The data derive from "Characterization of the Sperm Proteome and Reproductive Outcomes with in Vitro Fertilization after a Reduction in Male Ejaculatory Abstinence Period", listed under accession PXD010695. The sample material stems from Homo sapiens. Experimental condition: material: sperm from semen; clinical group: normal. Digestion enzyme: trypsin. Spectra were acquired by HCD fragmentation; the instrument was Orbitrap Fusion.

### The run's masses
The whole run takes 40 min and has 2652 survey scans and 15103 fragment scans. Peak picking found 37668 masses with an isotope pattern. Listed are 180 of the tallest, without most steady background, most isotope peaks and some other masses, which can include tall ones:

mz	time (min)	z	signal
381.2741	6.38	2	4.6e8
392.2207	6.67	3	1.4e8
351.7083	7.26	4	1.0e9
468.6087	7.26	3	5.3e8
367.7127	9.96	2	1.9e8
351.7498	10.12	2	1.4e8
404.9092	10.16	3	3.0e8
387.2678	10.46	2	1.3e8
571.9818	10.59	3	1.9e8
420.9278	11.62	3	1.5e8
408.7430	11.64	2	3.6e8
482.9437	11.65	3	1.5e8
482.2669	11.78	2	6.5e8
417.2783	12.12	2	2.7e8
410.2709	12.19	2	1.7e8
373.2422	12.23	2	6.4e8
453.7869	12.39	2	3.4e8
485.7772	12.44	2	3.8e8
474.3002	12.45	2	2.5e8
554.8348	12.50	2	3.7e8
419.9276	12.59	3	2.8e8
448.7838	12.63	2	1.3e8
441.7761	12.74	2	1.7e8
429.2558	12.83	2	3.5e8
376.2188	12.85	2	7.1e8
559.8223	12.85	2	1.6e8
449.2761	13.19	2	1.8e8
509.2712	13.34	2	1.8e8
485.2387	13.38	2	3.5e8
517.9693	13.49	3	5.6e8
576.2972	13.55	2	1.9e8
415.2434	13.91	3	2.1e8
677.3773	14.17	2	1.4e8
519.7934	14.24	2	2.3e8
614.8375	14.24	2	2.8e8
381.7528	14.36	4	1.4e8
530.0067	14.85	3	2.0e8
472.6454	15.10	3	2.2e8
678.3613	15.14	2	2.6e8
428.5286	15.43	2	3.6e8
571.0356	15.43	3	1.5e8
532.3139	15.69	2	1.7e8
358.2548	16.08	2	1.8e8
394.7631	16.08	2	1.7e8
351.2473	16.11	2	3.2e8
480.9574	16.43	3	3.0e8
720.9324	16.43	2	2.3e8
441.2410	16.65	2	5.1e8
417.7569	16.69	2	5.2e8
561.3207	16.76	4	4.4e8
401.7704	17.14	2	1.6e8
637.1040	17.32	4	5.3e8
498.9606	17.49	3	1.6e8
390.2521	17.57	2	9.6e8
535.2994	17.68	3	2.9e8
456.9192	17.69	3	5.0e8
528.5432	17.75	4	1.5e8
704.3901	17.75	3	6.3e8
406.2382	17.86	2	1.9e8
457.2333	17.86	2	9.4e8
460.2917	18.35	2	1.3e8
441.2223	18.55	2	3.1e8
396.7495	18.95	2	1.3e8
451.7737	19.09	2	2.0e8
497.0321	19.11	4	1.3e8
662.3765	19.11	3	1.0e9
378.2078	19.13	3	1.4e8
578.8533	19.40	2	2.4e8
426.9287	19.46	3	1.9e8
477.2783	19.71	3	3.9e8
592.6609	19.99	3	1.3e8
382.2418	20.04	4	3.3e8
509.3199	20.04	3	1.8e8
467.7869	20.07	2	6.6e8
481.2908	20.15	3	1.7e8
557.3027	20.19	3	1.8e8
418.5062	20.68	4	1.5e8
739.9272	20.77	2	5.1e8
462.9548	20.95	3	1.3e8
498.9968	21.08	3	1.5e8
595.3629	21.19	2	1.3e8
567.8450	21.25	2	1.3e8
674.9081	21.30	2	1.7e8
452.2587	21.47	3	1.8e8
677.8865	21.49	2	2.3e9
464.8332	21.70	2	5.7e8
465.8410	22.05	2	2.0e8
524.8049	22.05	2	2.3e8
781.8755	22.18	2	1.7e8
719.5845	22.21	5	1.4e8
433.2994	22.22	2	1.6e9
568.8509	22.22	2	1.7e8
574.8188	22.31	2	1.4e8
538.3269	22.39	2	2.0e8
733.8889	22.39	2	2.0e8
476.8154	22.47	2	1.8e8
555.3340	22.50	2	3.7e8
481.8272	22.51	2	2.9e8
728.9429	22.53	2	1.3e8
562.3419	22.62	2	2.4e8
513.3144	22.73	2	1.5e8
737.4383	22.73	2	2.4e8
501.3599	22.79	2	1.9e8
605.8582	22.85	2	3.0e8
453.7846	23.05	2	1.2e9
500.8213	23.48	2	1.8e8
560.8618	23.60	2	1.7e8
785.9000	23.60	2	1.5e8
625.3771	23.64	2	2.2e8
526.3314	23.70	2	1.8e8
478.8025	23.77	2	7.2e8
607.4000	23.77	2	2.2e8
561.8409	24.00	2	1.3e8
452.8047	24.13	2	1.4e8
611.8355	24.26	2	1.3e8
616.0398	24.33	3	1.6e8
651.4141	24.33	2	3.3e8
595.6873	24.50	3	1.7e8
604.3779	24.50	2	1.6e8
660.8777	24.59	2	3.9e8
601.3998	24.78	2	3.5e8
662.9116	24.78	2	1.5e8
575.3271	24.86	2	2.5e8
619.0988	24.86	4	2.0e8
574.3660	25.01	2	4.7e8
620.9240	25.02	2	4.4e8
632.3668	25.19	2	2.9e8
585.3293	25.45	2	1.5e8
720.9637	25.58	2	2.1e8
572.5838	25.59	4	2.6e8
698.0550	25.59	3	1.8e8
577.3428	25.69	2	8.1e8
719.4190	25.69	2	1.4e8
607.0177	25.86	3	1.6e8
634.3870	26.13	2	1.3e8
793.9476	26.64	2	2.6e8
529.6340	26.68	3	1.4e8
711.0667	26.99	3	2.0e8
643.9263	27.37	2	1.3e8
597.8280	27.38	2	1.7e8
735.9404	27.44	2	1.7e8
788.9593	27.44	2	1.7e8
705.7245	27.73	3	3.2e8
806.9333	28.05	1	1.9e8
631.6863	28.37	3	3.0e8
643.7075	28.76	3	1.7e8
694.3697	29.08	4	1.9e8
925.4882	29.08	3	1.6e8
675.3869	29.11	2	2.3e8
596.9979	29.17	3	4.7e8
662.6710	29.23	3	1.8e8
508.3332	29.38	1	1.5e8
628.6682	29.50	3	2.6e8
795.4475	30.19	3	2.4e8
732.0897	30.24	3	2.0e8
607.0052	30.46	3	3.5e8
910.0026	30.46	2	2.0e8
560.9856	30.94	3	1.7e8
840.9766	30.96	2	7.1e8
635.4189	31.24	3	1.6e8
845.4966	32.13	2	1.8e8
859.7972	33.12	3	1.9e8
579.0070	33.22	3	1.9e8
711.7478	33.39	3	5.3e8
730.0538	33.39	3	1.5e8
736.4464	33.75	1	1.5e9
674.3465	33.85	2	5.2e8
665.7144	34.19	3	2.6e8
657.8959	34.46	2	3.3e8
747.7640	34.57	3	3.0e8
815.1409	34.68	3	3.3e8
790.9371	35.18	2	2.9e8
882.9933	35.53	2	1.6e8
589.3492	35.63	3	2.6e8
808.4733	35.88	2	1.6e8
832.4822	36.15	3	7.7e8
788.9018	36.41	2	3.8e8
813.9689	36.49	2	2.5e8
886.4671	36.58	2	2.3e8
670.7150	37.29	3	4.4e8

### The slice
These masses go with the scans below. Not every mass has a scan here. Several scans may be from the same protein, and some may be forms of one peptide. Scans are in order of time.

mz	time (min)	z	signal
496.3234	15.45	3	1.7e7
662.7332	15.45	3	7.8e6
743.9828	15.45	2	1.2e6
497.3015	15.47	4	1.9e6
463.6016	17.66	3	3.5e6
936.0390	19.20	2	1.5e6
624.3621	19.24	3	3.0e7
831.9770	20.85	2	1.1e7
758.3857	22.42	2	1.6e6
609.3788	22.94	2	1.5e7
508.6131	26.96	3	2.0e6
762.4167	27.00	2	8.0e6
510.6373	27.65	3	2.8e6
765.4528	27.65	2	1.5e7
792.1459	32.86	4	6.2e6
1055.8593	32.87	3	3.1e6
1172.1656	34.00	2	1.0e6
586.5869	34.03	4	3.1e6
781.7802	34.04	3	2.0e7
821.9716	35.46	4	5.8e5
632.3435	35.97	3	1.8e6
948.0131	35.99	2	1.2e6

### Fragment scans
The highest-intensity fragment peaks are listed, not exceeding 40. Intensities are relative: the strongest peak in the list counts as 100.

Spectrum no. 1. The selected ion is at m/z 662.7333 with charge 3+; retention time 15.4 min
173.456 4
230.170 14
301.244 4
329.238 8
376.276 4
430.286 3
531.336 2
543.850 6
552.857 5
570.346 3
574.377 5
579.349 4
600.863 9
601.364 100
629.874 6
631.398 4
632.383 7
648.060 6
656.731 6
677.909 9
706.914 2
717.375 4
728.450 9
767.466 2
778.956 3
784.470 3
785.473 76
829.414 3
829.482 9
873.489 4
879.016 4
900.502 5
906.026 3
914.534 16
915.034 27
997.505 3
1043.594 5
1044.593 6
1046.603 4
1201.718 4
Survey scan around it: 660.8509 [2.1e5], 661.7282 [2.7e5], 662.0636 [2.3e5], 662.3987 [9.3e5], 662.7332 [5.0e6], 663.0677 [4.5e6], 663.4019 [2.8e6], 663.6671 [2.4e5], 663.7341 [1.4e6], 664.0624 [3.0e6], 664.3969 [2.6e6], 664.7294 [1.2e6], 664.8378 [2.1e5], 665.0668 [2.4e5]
Matches:
1. (tmt)-VTTTPK(tmt)N(deam)GPGPTK(tmt) (near certain)
Protein: Fibronectin (FN1, P02751)
Labelled peaks: y1 376.28, y3 574.38, y4 631.40, y5 728.45, y6 785.47, y7 900.50, y9^2 677.91, y11^2 778.96, y12^2 829.48, b1 329.24, b2 430.29, b3 531.34, b4 632.38, b6^2 543.85, b7 1201.72, b7^2 601.36, b8^2 629.87, b10^2 706.91, y6-H2O 767.47, a1 301.24, precursor-H2O^3 656.73, int. PK(tmt)N(deam) 570.35, intact tag 230.17

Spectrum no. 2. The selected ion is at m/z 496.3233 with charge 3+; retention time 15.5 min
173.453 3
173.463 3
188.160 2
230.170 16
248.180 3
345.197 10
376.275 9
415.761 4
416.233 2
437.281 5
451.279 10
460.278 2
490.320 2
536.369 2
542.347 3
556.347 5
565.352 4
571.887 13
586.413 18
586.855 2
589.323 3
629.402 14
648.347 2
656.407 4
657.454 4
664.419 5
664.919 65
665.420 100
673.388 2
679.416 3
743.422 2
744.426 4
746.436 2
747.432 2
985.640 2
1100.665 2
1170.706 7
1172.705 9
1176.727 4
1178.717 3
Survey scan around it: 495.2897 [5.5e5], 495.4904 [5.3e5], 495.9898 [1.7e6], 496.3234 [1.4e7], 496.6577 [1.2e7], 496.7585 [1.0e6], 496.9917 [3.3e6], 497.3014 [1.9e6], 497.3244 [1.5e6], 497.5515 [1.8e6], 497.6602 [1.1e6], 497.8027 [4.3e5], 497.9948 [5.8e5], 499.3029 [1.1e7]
Matches:
1. (tmt)-DAGK(tmt)APLK(tmt) (near certain)
Protein: Filamin-B (FLNB, O75369)
Labelled peaks: y1 376.28, y3 586.41, y4 657.45, y6^2 536.37, y7^2 571.89, b1 345.20, b2 416.23, b4^2 415.76, b5^2 451.28, b7^2 556.35, precursor-H2O^3 490.32, intact tag 230.17

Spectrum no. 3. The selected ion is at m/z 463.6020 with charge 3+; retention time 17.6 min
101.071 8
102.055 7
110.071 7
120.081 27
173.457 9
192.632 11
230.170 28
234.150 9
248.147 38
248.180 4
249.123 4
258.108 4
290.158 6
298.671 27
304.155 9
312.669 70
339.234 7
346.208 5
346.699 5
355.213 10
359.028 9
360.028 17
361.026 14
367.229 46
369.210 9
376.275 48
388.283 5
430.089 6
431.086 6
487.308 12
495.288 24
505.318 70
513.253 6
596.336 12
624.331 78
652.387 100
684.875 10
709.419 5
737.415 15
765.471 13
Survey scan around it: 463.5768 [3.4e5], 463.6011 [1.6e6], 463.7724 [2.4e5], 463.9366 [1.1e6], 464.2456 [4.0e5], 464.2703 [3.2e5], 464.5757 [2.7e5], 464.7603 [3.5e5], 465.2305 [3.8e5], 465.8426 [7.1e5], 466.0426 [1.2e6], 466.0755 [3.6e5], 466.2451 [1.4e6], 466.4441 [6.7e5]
Matches:
1. (tmt)-HQEIFEK(tmt) (near certain)
Protein: Dedicator of cytokinesis protein 1 (DOCK1, Q14185)
Labelled peaks: y1 376.28, y2 505.32, y3 652.39, y4 765.47, b1 367.23, b2 495.29, b2^2 248.15, b3 624.33, b3^2 312.67, b4 737.42, b4^2 369.21, y2-H2O 487.31, b3-NH3^2 304.16, a1 339.23, a3 596.34, a4 709.42, int. QE 258.11, imm(Q) 101.07, imm(E) 102.06, imm(H) 110.07, imm(F) 120.08, intact tag 230.17

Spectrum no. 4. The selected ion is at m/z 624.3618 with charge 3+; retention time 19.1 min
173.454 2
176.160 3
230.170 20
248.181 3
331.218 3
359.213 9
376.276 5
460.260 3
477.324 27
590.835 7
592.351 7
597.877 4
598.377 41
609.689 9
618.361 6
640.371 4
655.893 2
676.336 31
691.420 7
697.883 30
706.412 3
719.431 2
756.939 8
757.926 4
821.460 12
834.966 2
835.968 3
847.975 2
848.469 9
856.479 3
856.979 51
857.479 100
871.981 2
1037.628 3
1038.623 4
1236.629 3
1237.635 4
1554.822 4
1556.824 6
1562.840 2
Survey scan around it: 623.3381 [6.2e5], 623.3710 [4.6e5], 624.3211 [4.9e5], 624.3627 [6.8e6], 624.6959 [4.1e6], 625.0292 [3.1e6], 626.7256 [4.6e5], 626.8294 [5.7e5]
Matches:
1. (tmt)-ETTDFK(tmt)VDTK(tmt) (near certain)
Protein: Filamin-B (FLNB, O75369)
Labelled peaks: y1 376.28, y2 477.32, y3 592.35, y4 691.42, y6^2 598.38, y7^2 655.89, y8^2 706.41, y9^2 756.94, b1 359.21, b2 460.26, b4 676.34, b6^2 590.84, b7^2 640.37, b8^2 697.88, a1 331.22, precursor-H2O^3 618.36, int. DFK(tmt)V 719.43, intact tag 230.17

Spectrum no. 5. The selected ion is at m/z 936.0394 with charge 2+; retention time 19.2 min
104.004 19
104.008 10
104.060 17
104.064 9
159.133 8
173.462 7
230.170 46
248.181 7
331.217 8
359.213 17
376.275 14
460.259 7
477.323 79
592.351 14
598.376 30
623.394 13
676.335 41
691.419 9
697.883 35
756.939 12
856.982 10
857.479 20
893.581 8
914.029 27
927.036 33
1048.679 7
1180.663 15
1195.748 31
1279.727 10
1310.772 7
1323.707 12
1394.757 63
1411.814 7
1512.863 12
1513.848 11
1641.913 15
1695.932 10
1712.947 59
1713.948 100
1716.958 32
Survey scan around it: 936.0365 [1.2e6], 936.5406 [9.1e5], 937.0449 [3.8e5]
Same neutral mass as scan 4, at another charge and at about the same time. Shared peaks include scan 4's b4, b8^2, y1, y2, y3, y4, y6^2 and y9^2.
Matches:
1. (tmt)-ETTDFK(tmt)VDTK(tmt) (near certain)
Protein: Filamin-B (FLNB, O75369)
Labelled peaks: y1 376.28, y2 477.32, y3 592.35, y4 691.42, y5 1048.68, y6 1195.75, y6^2 598.38, y7 1310.77, y8 1411.81, y9 1512.86, y9^2 756.94, b1 359.21, b2 460.26, b4 676.34, b6 1180.66, b7 1279.73, b8 1394.76, b8^2 697.88, a1 331.22, precursor-H2O^2 927.04, intact tag 230.17

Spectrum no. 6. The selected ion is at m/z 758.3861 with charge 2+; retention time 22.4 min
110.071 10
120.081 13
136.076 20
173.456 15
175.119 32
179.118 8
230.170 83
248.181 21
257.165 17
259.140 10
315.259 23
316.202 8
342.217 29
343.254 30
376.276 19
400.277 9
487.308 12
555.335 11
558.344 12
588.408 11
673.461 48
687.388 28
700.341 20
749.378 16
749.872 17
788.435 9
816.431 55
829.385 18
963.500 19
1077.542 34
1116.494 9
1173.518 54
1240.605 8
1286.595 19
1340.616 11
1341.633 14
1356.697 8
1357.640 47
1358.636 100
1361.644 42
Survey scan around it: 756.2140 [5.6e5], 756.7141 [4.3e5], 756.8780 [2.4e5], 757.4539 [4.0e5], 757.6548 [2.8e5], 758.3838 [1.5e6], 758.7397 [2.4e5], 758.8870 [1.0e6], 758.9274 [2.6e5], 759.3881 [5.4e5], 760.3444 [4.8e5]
Matches:
1. (tmt)-LGSAEEFNYTR (near certain)
Protein: Unconventional myosin-Vc (MYO5C, Q9NQX4)
Labelled peaks: y1 175.12, y5 700.34, y6 829.39, y9 1116.49, y10 1173.52, b1 343.25, b2 400.28, b3 487.31, b4 558.34, b5 687.39, b6 816.43, b7 963.50, b8 1077.54, b9 1240.61, y2-NH3 259.14, a1 315.26, a6 788.44, precursor-H2O^2 749.38, precursor-NH3^2 749.87, imm(F) 120.08, imm(Y) 136.08, intact tag 230.17

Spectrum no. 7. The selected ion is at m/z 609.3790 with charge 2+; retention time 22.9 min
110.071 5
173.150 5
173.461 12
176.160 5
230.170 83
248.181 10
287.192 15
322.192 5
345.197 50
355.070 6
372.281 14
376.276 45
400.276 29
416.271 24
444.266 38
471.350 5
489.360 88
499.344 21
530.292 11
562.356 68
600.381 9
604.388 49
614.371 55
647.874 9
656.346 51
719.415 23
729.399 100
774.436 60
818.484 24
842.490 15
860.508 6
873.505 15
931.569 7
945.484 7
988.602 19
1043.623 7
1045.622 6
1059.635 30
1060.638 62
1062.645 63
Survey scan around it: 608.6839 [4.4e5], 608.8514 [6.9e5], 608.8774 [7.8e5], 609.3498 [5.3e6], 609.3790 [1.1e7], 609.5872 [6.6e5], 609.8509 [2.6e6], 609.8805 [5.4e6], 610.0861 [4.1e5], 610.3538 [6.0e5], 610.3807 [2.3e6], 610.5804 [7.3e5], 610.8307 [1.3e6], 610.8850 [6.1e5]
Matches:
1. (tmt)-GLVDDIK(tmt) (near certain)
Protein: Actin-related protein T2 (ACTRT2, Q8TDY3)
Labelled peaks: y1 376.28, y2 489.36, y3 604.39, y4 719.42, y5 818.48, y6 931.57, b1 287.19, b2 400.28, b3 499.34, b4 614.37, b5 729.40, b6 842.49, a2 372.28, a3 471.35, intact tag 230.17

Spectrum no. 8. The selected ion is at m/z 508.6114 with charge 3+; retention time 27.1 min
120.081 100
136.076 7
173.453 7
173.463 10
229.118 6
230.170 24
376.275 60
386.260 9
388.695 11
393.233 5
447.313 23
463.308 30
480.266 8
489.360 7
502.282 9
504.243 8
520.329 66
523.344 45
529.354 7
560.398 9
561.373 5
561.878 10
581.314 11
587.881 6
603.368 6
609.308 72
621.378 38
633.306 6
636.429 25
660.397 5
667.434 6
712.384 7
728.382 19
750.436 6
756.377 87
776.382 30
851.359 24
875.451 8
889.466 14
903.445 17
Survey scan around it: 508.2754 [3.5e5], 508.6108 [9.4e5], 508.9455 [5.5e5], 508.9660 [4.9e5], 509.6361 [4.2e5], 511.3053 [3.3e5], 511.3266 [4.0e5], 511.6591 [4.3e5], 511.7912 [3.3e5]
Matches:
1. (tmt)-YSEFFTGSK(tmt) (near certain)
Protein: 45 kDa calcium-binding protein (SDF4, Q9BRK5)
Labelled peaks: y1 376.28, y2 463.31, y3 520.33, y4 621.38, b1 393.23, b2 480.27, b3 609.31, b4 756.38, b5 903.45, y4-H2O 603.37, y5-H2O 750.44, a3 581.31, a4 728.38, a5 875.45, imm(F) 120.08, imm(Y) 136.08, intact tag 230.17

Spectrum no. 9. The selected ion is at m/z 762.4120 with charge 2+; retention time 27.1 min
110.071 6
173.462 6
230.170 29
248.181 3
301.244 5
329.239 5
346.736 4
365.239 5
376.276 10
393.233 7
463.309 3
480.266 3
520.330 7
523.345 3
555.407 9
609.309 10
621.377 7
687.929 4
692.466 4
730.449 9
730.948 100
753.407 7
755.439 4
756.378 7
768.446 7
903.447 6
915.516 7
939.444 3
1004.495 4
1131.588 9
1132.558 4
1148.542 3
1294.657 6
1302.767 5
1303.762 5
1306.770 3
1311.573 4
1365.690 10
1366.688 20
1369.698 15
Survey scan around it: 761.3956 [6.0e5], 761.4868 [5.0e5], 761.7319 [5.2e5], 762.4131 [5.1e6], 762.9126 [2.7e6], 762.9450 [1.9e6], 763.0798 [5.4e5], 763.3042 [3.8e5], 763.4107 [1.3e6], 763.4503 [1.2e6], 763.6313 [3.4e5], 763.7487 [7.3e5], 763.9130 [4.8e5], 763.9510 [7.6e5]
The same neutral mass as scan 8, at another charge and at about the same time. Recurring here: that scan's b2, b3, b4, b5, y1, y2, y3 and y4.
Matches:
1. (tmt)-YSEFFTGSK(tmt) (near certain)
Protein: 45 kDa calcium-binding protein (SDF4, Q9BRK5)
Labelled peaks: y1 376.28, y2 463.31, y3 520.33, y4 621.38, y5 768.45, y6 915.52, y8 1131.59, b1 393.23, b2 480.27, b3 609.31, b4 756.38, b5 903.45, b6 1004.50, b8 1148.54, a1 365.24, precursor-H2O^2 753.41, intact tag 230.17

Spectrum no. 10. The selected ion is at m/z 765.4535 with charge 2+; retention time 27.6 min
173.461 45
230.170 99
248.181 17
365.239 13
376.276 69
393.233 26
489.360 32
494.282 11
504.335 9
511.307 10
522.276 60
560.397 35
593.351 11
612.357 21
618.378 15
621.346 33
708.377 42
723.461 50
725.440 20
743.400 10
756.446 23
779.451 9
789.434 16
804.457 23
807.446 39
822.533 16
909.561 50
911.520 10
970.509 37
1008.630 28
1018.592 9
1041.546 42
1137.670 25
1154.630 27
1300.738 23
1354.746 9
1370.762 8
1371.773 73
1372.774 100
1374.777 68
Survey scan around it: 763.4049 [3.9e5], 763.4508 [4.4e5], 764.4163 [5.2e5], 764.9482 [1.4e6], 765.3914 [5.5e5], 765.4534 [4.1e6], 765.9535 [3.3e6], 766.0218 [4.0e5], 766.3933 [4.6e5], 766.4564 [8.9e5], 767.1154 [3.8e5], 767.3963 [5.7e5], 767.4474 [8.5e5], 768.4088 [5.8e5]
Matches:
1. (tmt)-YEVSVYALK(tmt) (near certain)
Protein: Fibronectin (FN1, P02751)
Labelled peaks: y1 376.28, y2 489.36, y3 560.40, y4 723.46, y5 822.53, y6 909.56, y7 1008.63, y8 1137.67, b1 393.23, b2 522.28, b3 621.35, b4 708.38, b5 807.45, b6 970.51, b7 1041.55, b8 1154.63, b5-H2O 789.43, a1 365.24, a2 494.28, a3 593.35, a5 779.45, precursor-H2O^2 756.45, intact tag 230.17

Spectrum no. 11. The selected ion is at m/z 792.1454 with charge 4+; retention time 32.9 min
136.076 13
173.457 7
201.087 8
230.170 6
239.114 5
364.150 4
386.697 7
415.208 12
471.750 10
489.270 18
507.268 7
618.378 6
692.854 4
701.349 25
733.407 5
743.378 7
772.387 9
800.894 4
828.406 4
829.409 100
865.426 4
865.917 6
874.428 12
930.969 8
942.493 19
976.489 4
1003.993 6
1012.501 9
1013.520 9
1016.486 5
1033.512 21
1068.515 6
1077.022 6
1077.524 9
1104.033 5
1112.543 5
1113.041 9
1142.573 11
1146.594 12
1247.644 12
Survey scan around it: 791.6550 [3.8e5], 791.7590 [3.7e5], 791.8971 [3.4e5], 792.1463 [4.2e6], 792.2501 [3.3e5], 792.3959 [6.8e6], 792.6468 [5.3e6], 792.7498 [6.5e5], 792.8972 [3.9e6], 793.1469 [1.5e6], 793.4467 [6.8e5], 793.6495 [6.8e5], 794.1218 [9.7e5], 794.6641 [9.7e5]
Matches:
1. (tmt)-MGAPDAGLAEYLFDTHTLGNEN(deam)K(tmt)QN (toss-up)
2. (tmt)-MGAPDAGLAEYLFDTHTLGNENK(tmt)QN(deam) (toss-up)
Too few site-determining ions to place the modification firmly.
Protein: Ferritin, mitochondrial (FTMT, Q8N4E7)
Labelled peaks (first sequence): y3 618.38, y4 733.41, y6 976.49, y7 1033.51, y8 1146.59, y9 1247.64, y10^2 692.85, y11^2 743.38, y12^2 800.89, y13^2 874.43, y14^2 930.97, y15^2 1012.50, y16^2 1077.02, y17^2 1112.54, b3 489.27, b5 701.35, b6 772.39, b7 829.41, b8 942.49, b10 1142.57, y7-NH3 1016.49, y13-H2O^2 865.43, y13-NH3^2 865.92, y15-NH3^2 1003.99, y16-NH3^2 1068.52, y17-NH3^2 1104.03, int. AE 201.09, int. TH 239.11, int. AEY 364.15, imm(Y) 136.08, intact tag 230.17, y16^2 isotope 1077.52, y17^2 isotope 1113.04

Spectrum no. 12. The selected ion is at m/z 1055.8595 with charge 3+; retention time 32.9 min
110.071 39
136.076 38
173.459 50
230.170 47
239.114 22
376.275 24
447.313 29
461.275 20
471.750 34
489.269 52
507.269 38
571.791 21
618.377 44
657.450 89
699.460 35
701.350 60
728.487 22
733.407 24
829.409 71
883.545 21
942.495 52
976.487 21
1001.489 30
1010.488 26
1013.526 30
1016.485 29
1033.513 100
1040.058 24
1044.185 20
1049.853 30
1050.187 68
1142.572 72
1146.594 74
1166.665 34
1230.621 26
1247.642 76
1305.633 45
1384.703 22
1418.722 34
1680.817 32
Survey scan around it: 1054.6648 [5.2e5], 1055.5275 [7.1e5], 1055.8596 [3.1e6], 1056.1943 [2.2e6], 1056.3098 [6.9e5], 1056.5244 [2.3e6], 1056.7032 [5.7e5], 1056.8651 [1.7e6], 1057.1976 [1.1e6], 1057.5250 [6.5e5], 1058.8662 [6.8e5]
Matches:
1. (tmt)-MGAPDAGLAEYLFDTHTLGNEN(deam)K(tmt)QN (near certain)
Protein: Ferritin, mitochondrial (FTMT, Q8N4E7)
Labelled peaks: y3 618.38, y4 733.41, y6 976.49, y7 1033.51, y8 1146.59, y9 1247.64, y10 1384.70, b3 489.27, b5 701.35, b7 829.41, b8 942.50, b9 1013.53, b10 1142.57, b11 1305.63, b12 1418.72, b14 1680.82, b17^2 1010.49, y7-NH3 1016.49, y9-NH3 1230.62, b17-H2O^2 1001.49, a3 461.28, precursor-H2O^3 1049.85, precursor-NH3^3 1050.19, int. TH 239.11, imm(H) 110.07, imm(Y) 136.08, intact tag 230.17

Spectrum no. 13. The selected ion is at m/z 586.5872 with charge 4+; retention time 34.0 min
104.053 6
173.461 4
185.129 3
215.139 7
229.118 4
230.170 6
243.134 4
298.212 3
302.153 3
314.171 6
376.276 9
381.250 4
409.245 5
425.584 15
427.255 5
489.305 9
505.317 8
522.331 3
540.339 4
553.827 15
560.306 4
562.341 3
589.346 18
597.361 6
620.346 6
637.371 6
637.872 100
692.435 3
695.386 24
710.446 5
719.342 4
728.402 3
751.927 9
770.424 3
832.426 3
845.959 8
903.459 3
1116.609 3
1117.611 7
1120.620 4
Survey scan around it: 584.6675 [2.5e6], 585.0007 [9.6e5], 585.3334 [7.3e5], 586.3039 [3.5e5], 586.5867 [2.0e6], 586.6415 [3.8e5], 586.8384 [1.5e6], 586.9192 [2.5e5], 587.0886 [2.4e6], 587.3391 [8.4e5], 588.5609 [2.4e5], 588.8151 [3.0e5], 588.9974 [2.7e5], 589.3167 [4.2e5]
Matches:
1. ELAILLGMLDPAEK(tmt)DEK(tmt) (near certain)
Protein: Peroxiredoxin-6 (PRDX6, P30041)
Labelled peaks: y1 376.28, y2 505.32, y3 620.35, y4^2 489.31, y5^2 553.83, y6^2 589.35, y7^2 637.87, y7^3 425.58, y8^2 695.39, y9^2 751.93, y11^2 845.96, b2 243.13, b3 314.17, b4 427.26, b5 540.34, b7 710.45, b4-H2O 409.25, b5-H2O 522.33, b7-H2O 692.44, a2 215.14, int. LA 185.13, int. LD 229.12, int. LAI 298.21, int. LGM 302.15, int. PAEK(tmt)D 770.42, imm(M) 104.05, intact tag 230.17

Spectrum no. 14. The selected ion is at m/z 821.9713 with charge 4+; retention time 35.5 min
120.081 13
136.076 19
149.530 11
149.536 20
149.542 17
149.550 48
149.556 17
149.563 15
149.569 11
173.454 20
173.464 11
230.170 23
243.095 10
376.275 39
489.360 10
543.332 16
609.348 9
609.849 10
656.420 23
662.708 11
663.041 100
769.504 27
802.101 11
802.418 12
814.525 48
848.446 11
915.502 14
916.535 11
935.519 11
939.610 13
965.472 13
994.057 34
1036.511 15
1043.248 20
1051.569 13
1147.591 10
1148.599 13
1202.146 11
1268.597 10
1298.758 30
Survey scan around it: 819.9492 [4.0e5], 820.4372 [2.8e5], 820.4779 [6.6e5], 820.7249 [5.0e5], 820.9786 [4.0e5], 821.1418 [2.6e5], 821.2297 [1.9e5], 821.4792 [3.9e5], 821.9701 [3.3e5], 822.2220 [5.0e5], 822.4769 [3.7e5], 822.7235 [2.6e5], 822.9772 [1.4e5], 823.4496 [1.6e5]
Matches:
1. (tmt)-ELAILLGMLDPAEK(tmt)DEK(tmt)GMPVTAR (very likely)
Protein: Peroxiredoxin-6 (PRDX6, P30041)
Labelled peaks: y9^2 609.35, y14^2 994.06, y14^3 663.04, y15^2 1051.57, y18^2 1202.15, b3 543.33, b4 656.42, b5 769.50, b7 939.61, b10 1298.76, intact tag 230.17, y9^2 isotope 609.85

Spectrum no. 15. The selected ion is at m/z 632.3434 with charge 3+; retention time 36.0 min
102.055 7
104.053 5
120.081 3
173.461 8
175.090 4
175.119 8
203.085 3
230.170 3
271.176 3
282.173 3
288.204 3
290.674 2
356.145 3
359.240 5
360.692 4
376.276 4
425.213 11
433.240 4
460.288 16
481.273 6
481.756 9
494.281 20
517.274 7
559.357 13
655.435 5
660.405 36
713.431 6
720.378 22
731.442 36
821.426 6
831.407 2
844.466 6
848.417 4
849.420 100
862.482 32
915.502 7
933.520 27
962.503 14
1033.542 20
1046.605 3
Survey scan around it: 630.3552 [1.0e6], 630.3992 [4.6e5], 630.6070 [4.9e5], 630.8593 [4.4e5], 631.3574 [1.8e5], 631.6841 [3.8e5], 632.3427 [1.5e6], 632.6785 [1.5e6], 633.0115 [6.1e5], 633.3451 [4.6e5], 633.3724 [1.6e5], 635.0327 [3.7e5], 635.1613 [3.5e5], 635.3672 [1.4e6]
Matches:
1. (tmt)-YTPEEIAMATVTALR (near certain)
Protein: Fructose-bisphosphate aldolase C (ALDOC, P09972)
Labelled peaks: y1 175.12, y2 288.20, y3 359.24, y4 460.29, y5 559.36, y6 660.41, y7 731.44, y8 862.48, y9 933.52, y10 1046.61, b2 494.28, b4 720.38, b5 849.42, b6 962.50, b7 1033.54, y2-NH3 271.18, y7-H2O 713.43, y8-H2O 844.47, y9-H2O 915.50, b5-H2O 831.41, a5 821.43, int. AM-CO 175.09, int. AM 203.09, int. PEE 356.15, imm(E) 102.06, imm(M) 104.05, intact tag 230.17

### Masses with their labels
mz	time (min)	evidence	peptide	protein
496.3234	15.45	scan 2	(tmt)-DAGK(tmt)APLK(tmt)	FLNB
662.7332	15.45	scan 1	(tmt)-VTTTPK(tmt)N(deam)GPGPTK(tmt)	FN1
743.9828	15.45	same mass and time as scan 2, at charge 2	(tmt)-DAGK(tmt)APLK(tmt)	FLNB
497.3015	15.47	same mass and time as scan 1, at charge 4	(tmt)-VTTTPK(tmt)N(deam)GPGPTK(tmt)	FN1
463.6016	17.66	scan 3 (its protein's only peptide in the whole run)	(tmt)-HQEIFEK(tmt)	DOCK1 (rests on one peptide)
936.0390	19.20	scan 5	(tmt)-ETTDFK(tmt)VDTK(tmt)	FLNB
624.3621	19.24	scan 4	(tmt)-ETTDFK(tmt)VDTK(tmt)	FLNB
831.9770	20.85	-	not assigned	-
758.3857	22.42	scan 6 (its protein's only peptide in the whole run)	(tmt)-LGSAEEFNYTR	MYO5C (rests on one peptide)
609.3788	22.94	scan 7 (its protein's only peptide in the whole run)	(tmt)-GLVDDIK(tmt)	ACTRT2 (rests on one peptide)
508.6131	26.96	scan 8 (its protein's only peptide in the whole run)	(tmt)-YSEFFTGSK(tmt)	SDF4 (rests on one peptide)
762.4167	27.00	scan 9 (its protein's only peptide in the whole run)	(tmt)-YSEFFTGSK(tmt)	SDF4 (rests on one peptide)
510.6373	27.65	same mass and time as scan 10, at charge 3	(tmt)-YEVSVYALK(tmt)	FN1
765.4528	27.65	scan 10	(tmt)-YEVSVYALK(tmt)	FN1
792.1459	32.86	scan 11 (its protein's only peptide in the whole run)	(tmt)-MGAPDAGLAEYLFDTHTLGNEN(deam)K(tmt)QN (site uncertain)	FTMT (rests on one peptide)
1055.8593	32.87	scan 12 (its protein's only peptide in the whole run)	(tmt)-MGAPDAGLAEYLFDTHTLGNEN(deam)K(tmt)QN	FTMT (rests on one peptide)
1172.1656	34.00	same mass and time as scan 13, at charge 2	ELAILLGMLDPAEK(tmt)DEK(tmt)	PRDX6
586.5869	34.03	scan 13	ELAILLGMLDPAEK(tmt)DEK(tmt)	PRDX6
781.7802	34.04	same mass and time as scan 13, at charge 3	ELAILLGMLDPAEK(tmt)DEK(tmt)	PRDX6
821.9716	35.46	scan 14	(tmt)-ELAILLGMLDPAEK(tmt)DEK(tmt)GMPVTAR	PRDX6
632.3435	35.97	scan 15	(tmt)-YTPEEIAMATVTALR	ALDOC
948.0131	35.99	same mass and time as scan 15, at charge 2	(tmt)-YTPEEIAMATVTALR	ALDOC

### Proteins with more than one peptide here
- Scans 1 and 10: 2 peptides of Fibronectin (FN1, P02751). These scans cover residues 1665-1677 and 1879-1887 of its 2477 residues.
- Scans 2, 4 and 5: 2 peptides of Filamin-B (FLNB, O75369). These scans cover residues 471-480 and 674-681 of its 2602 residues.
- Scans 13 and 14: 2 peptides of Peroxiredoxin-6 (PRDX6, P30041). These scans cover residues 109-132 of its 224 residues.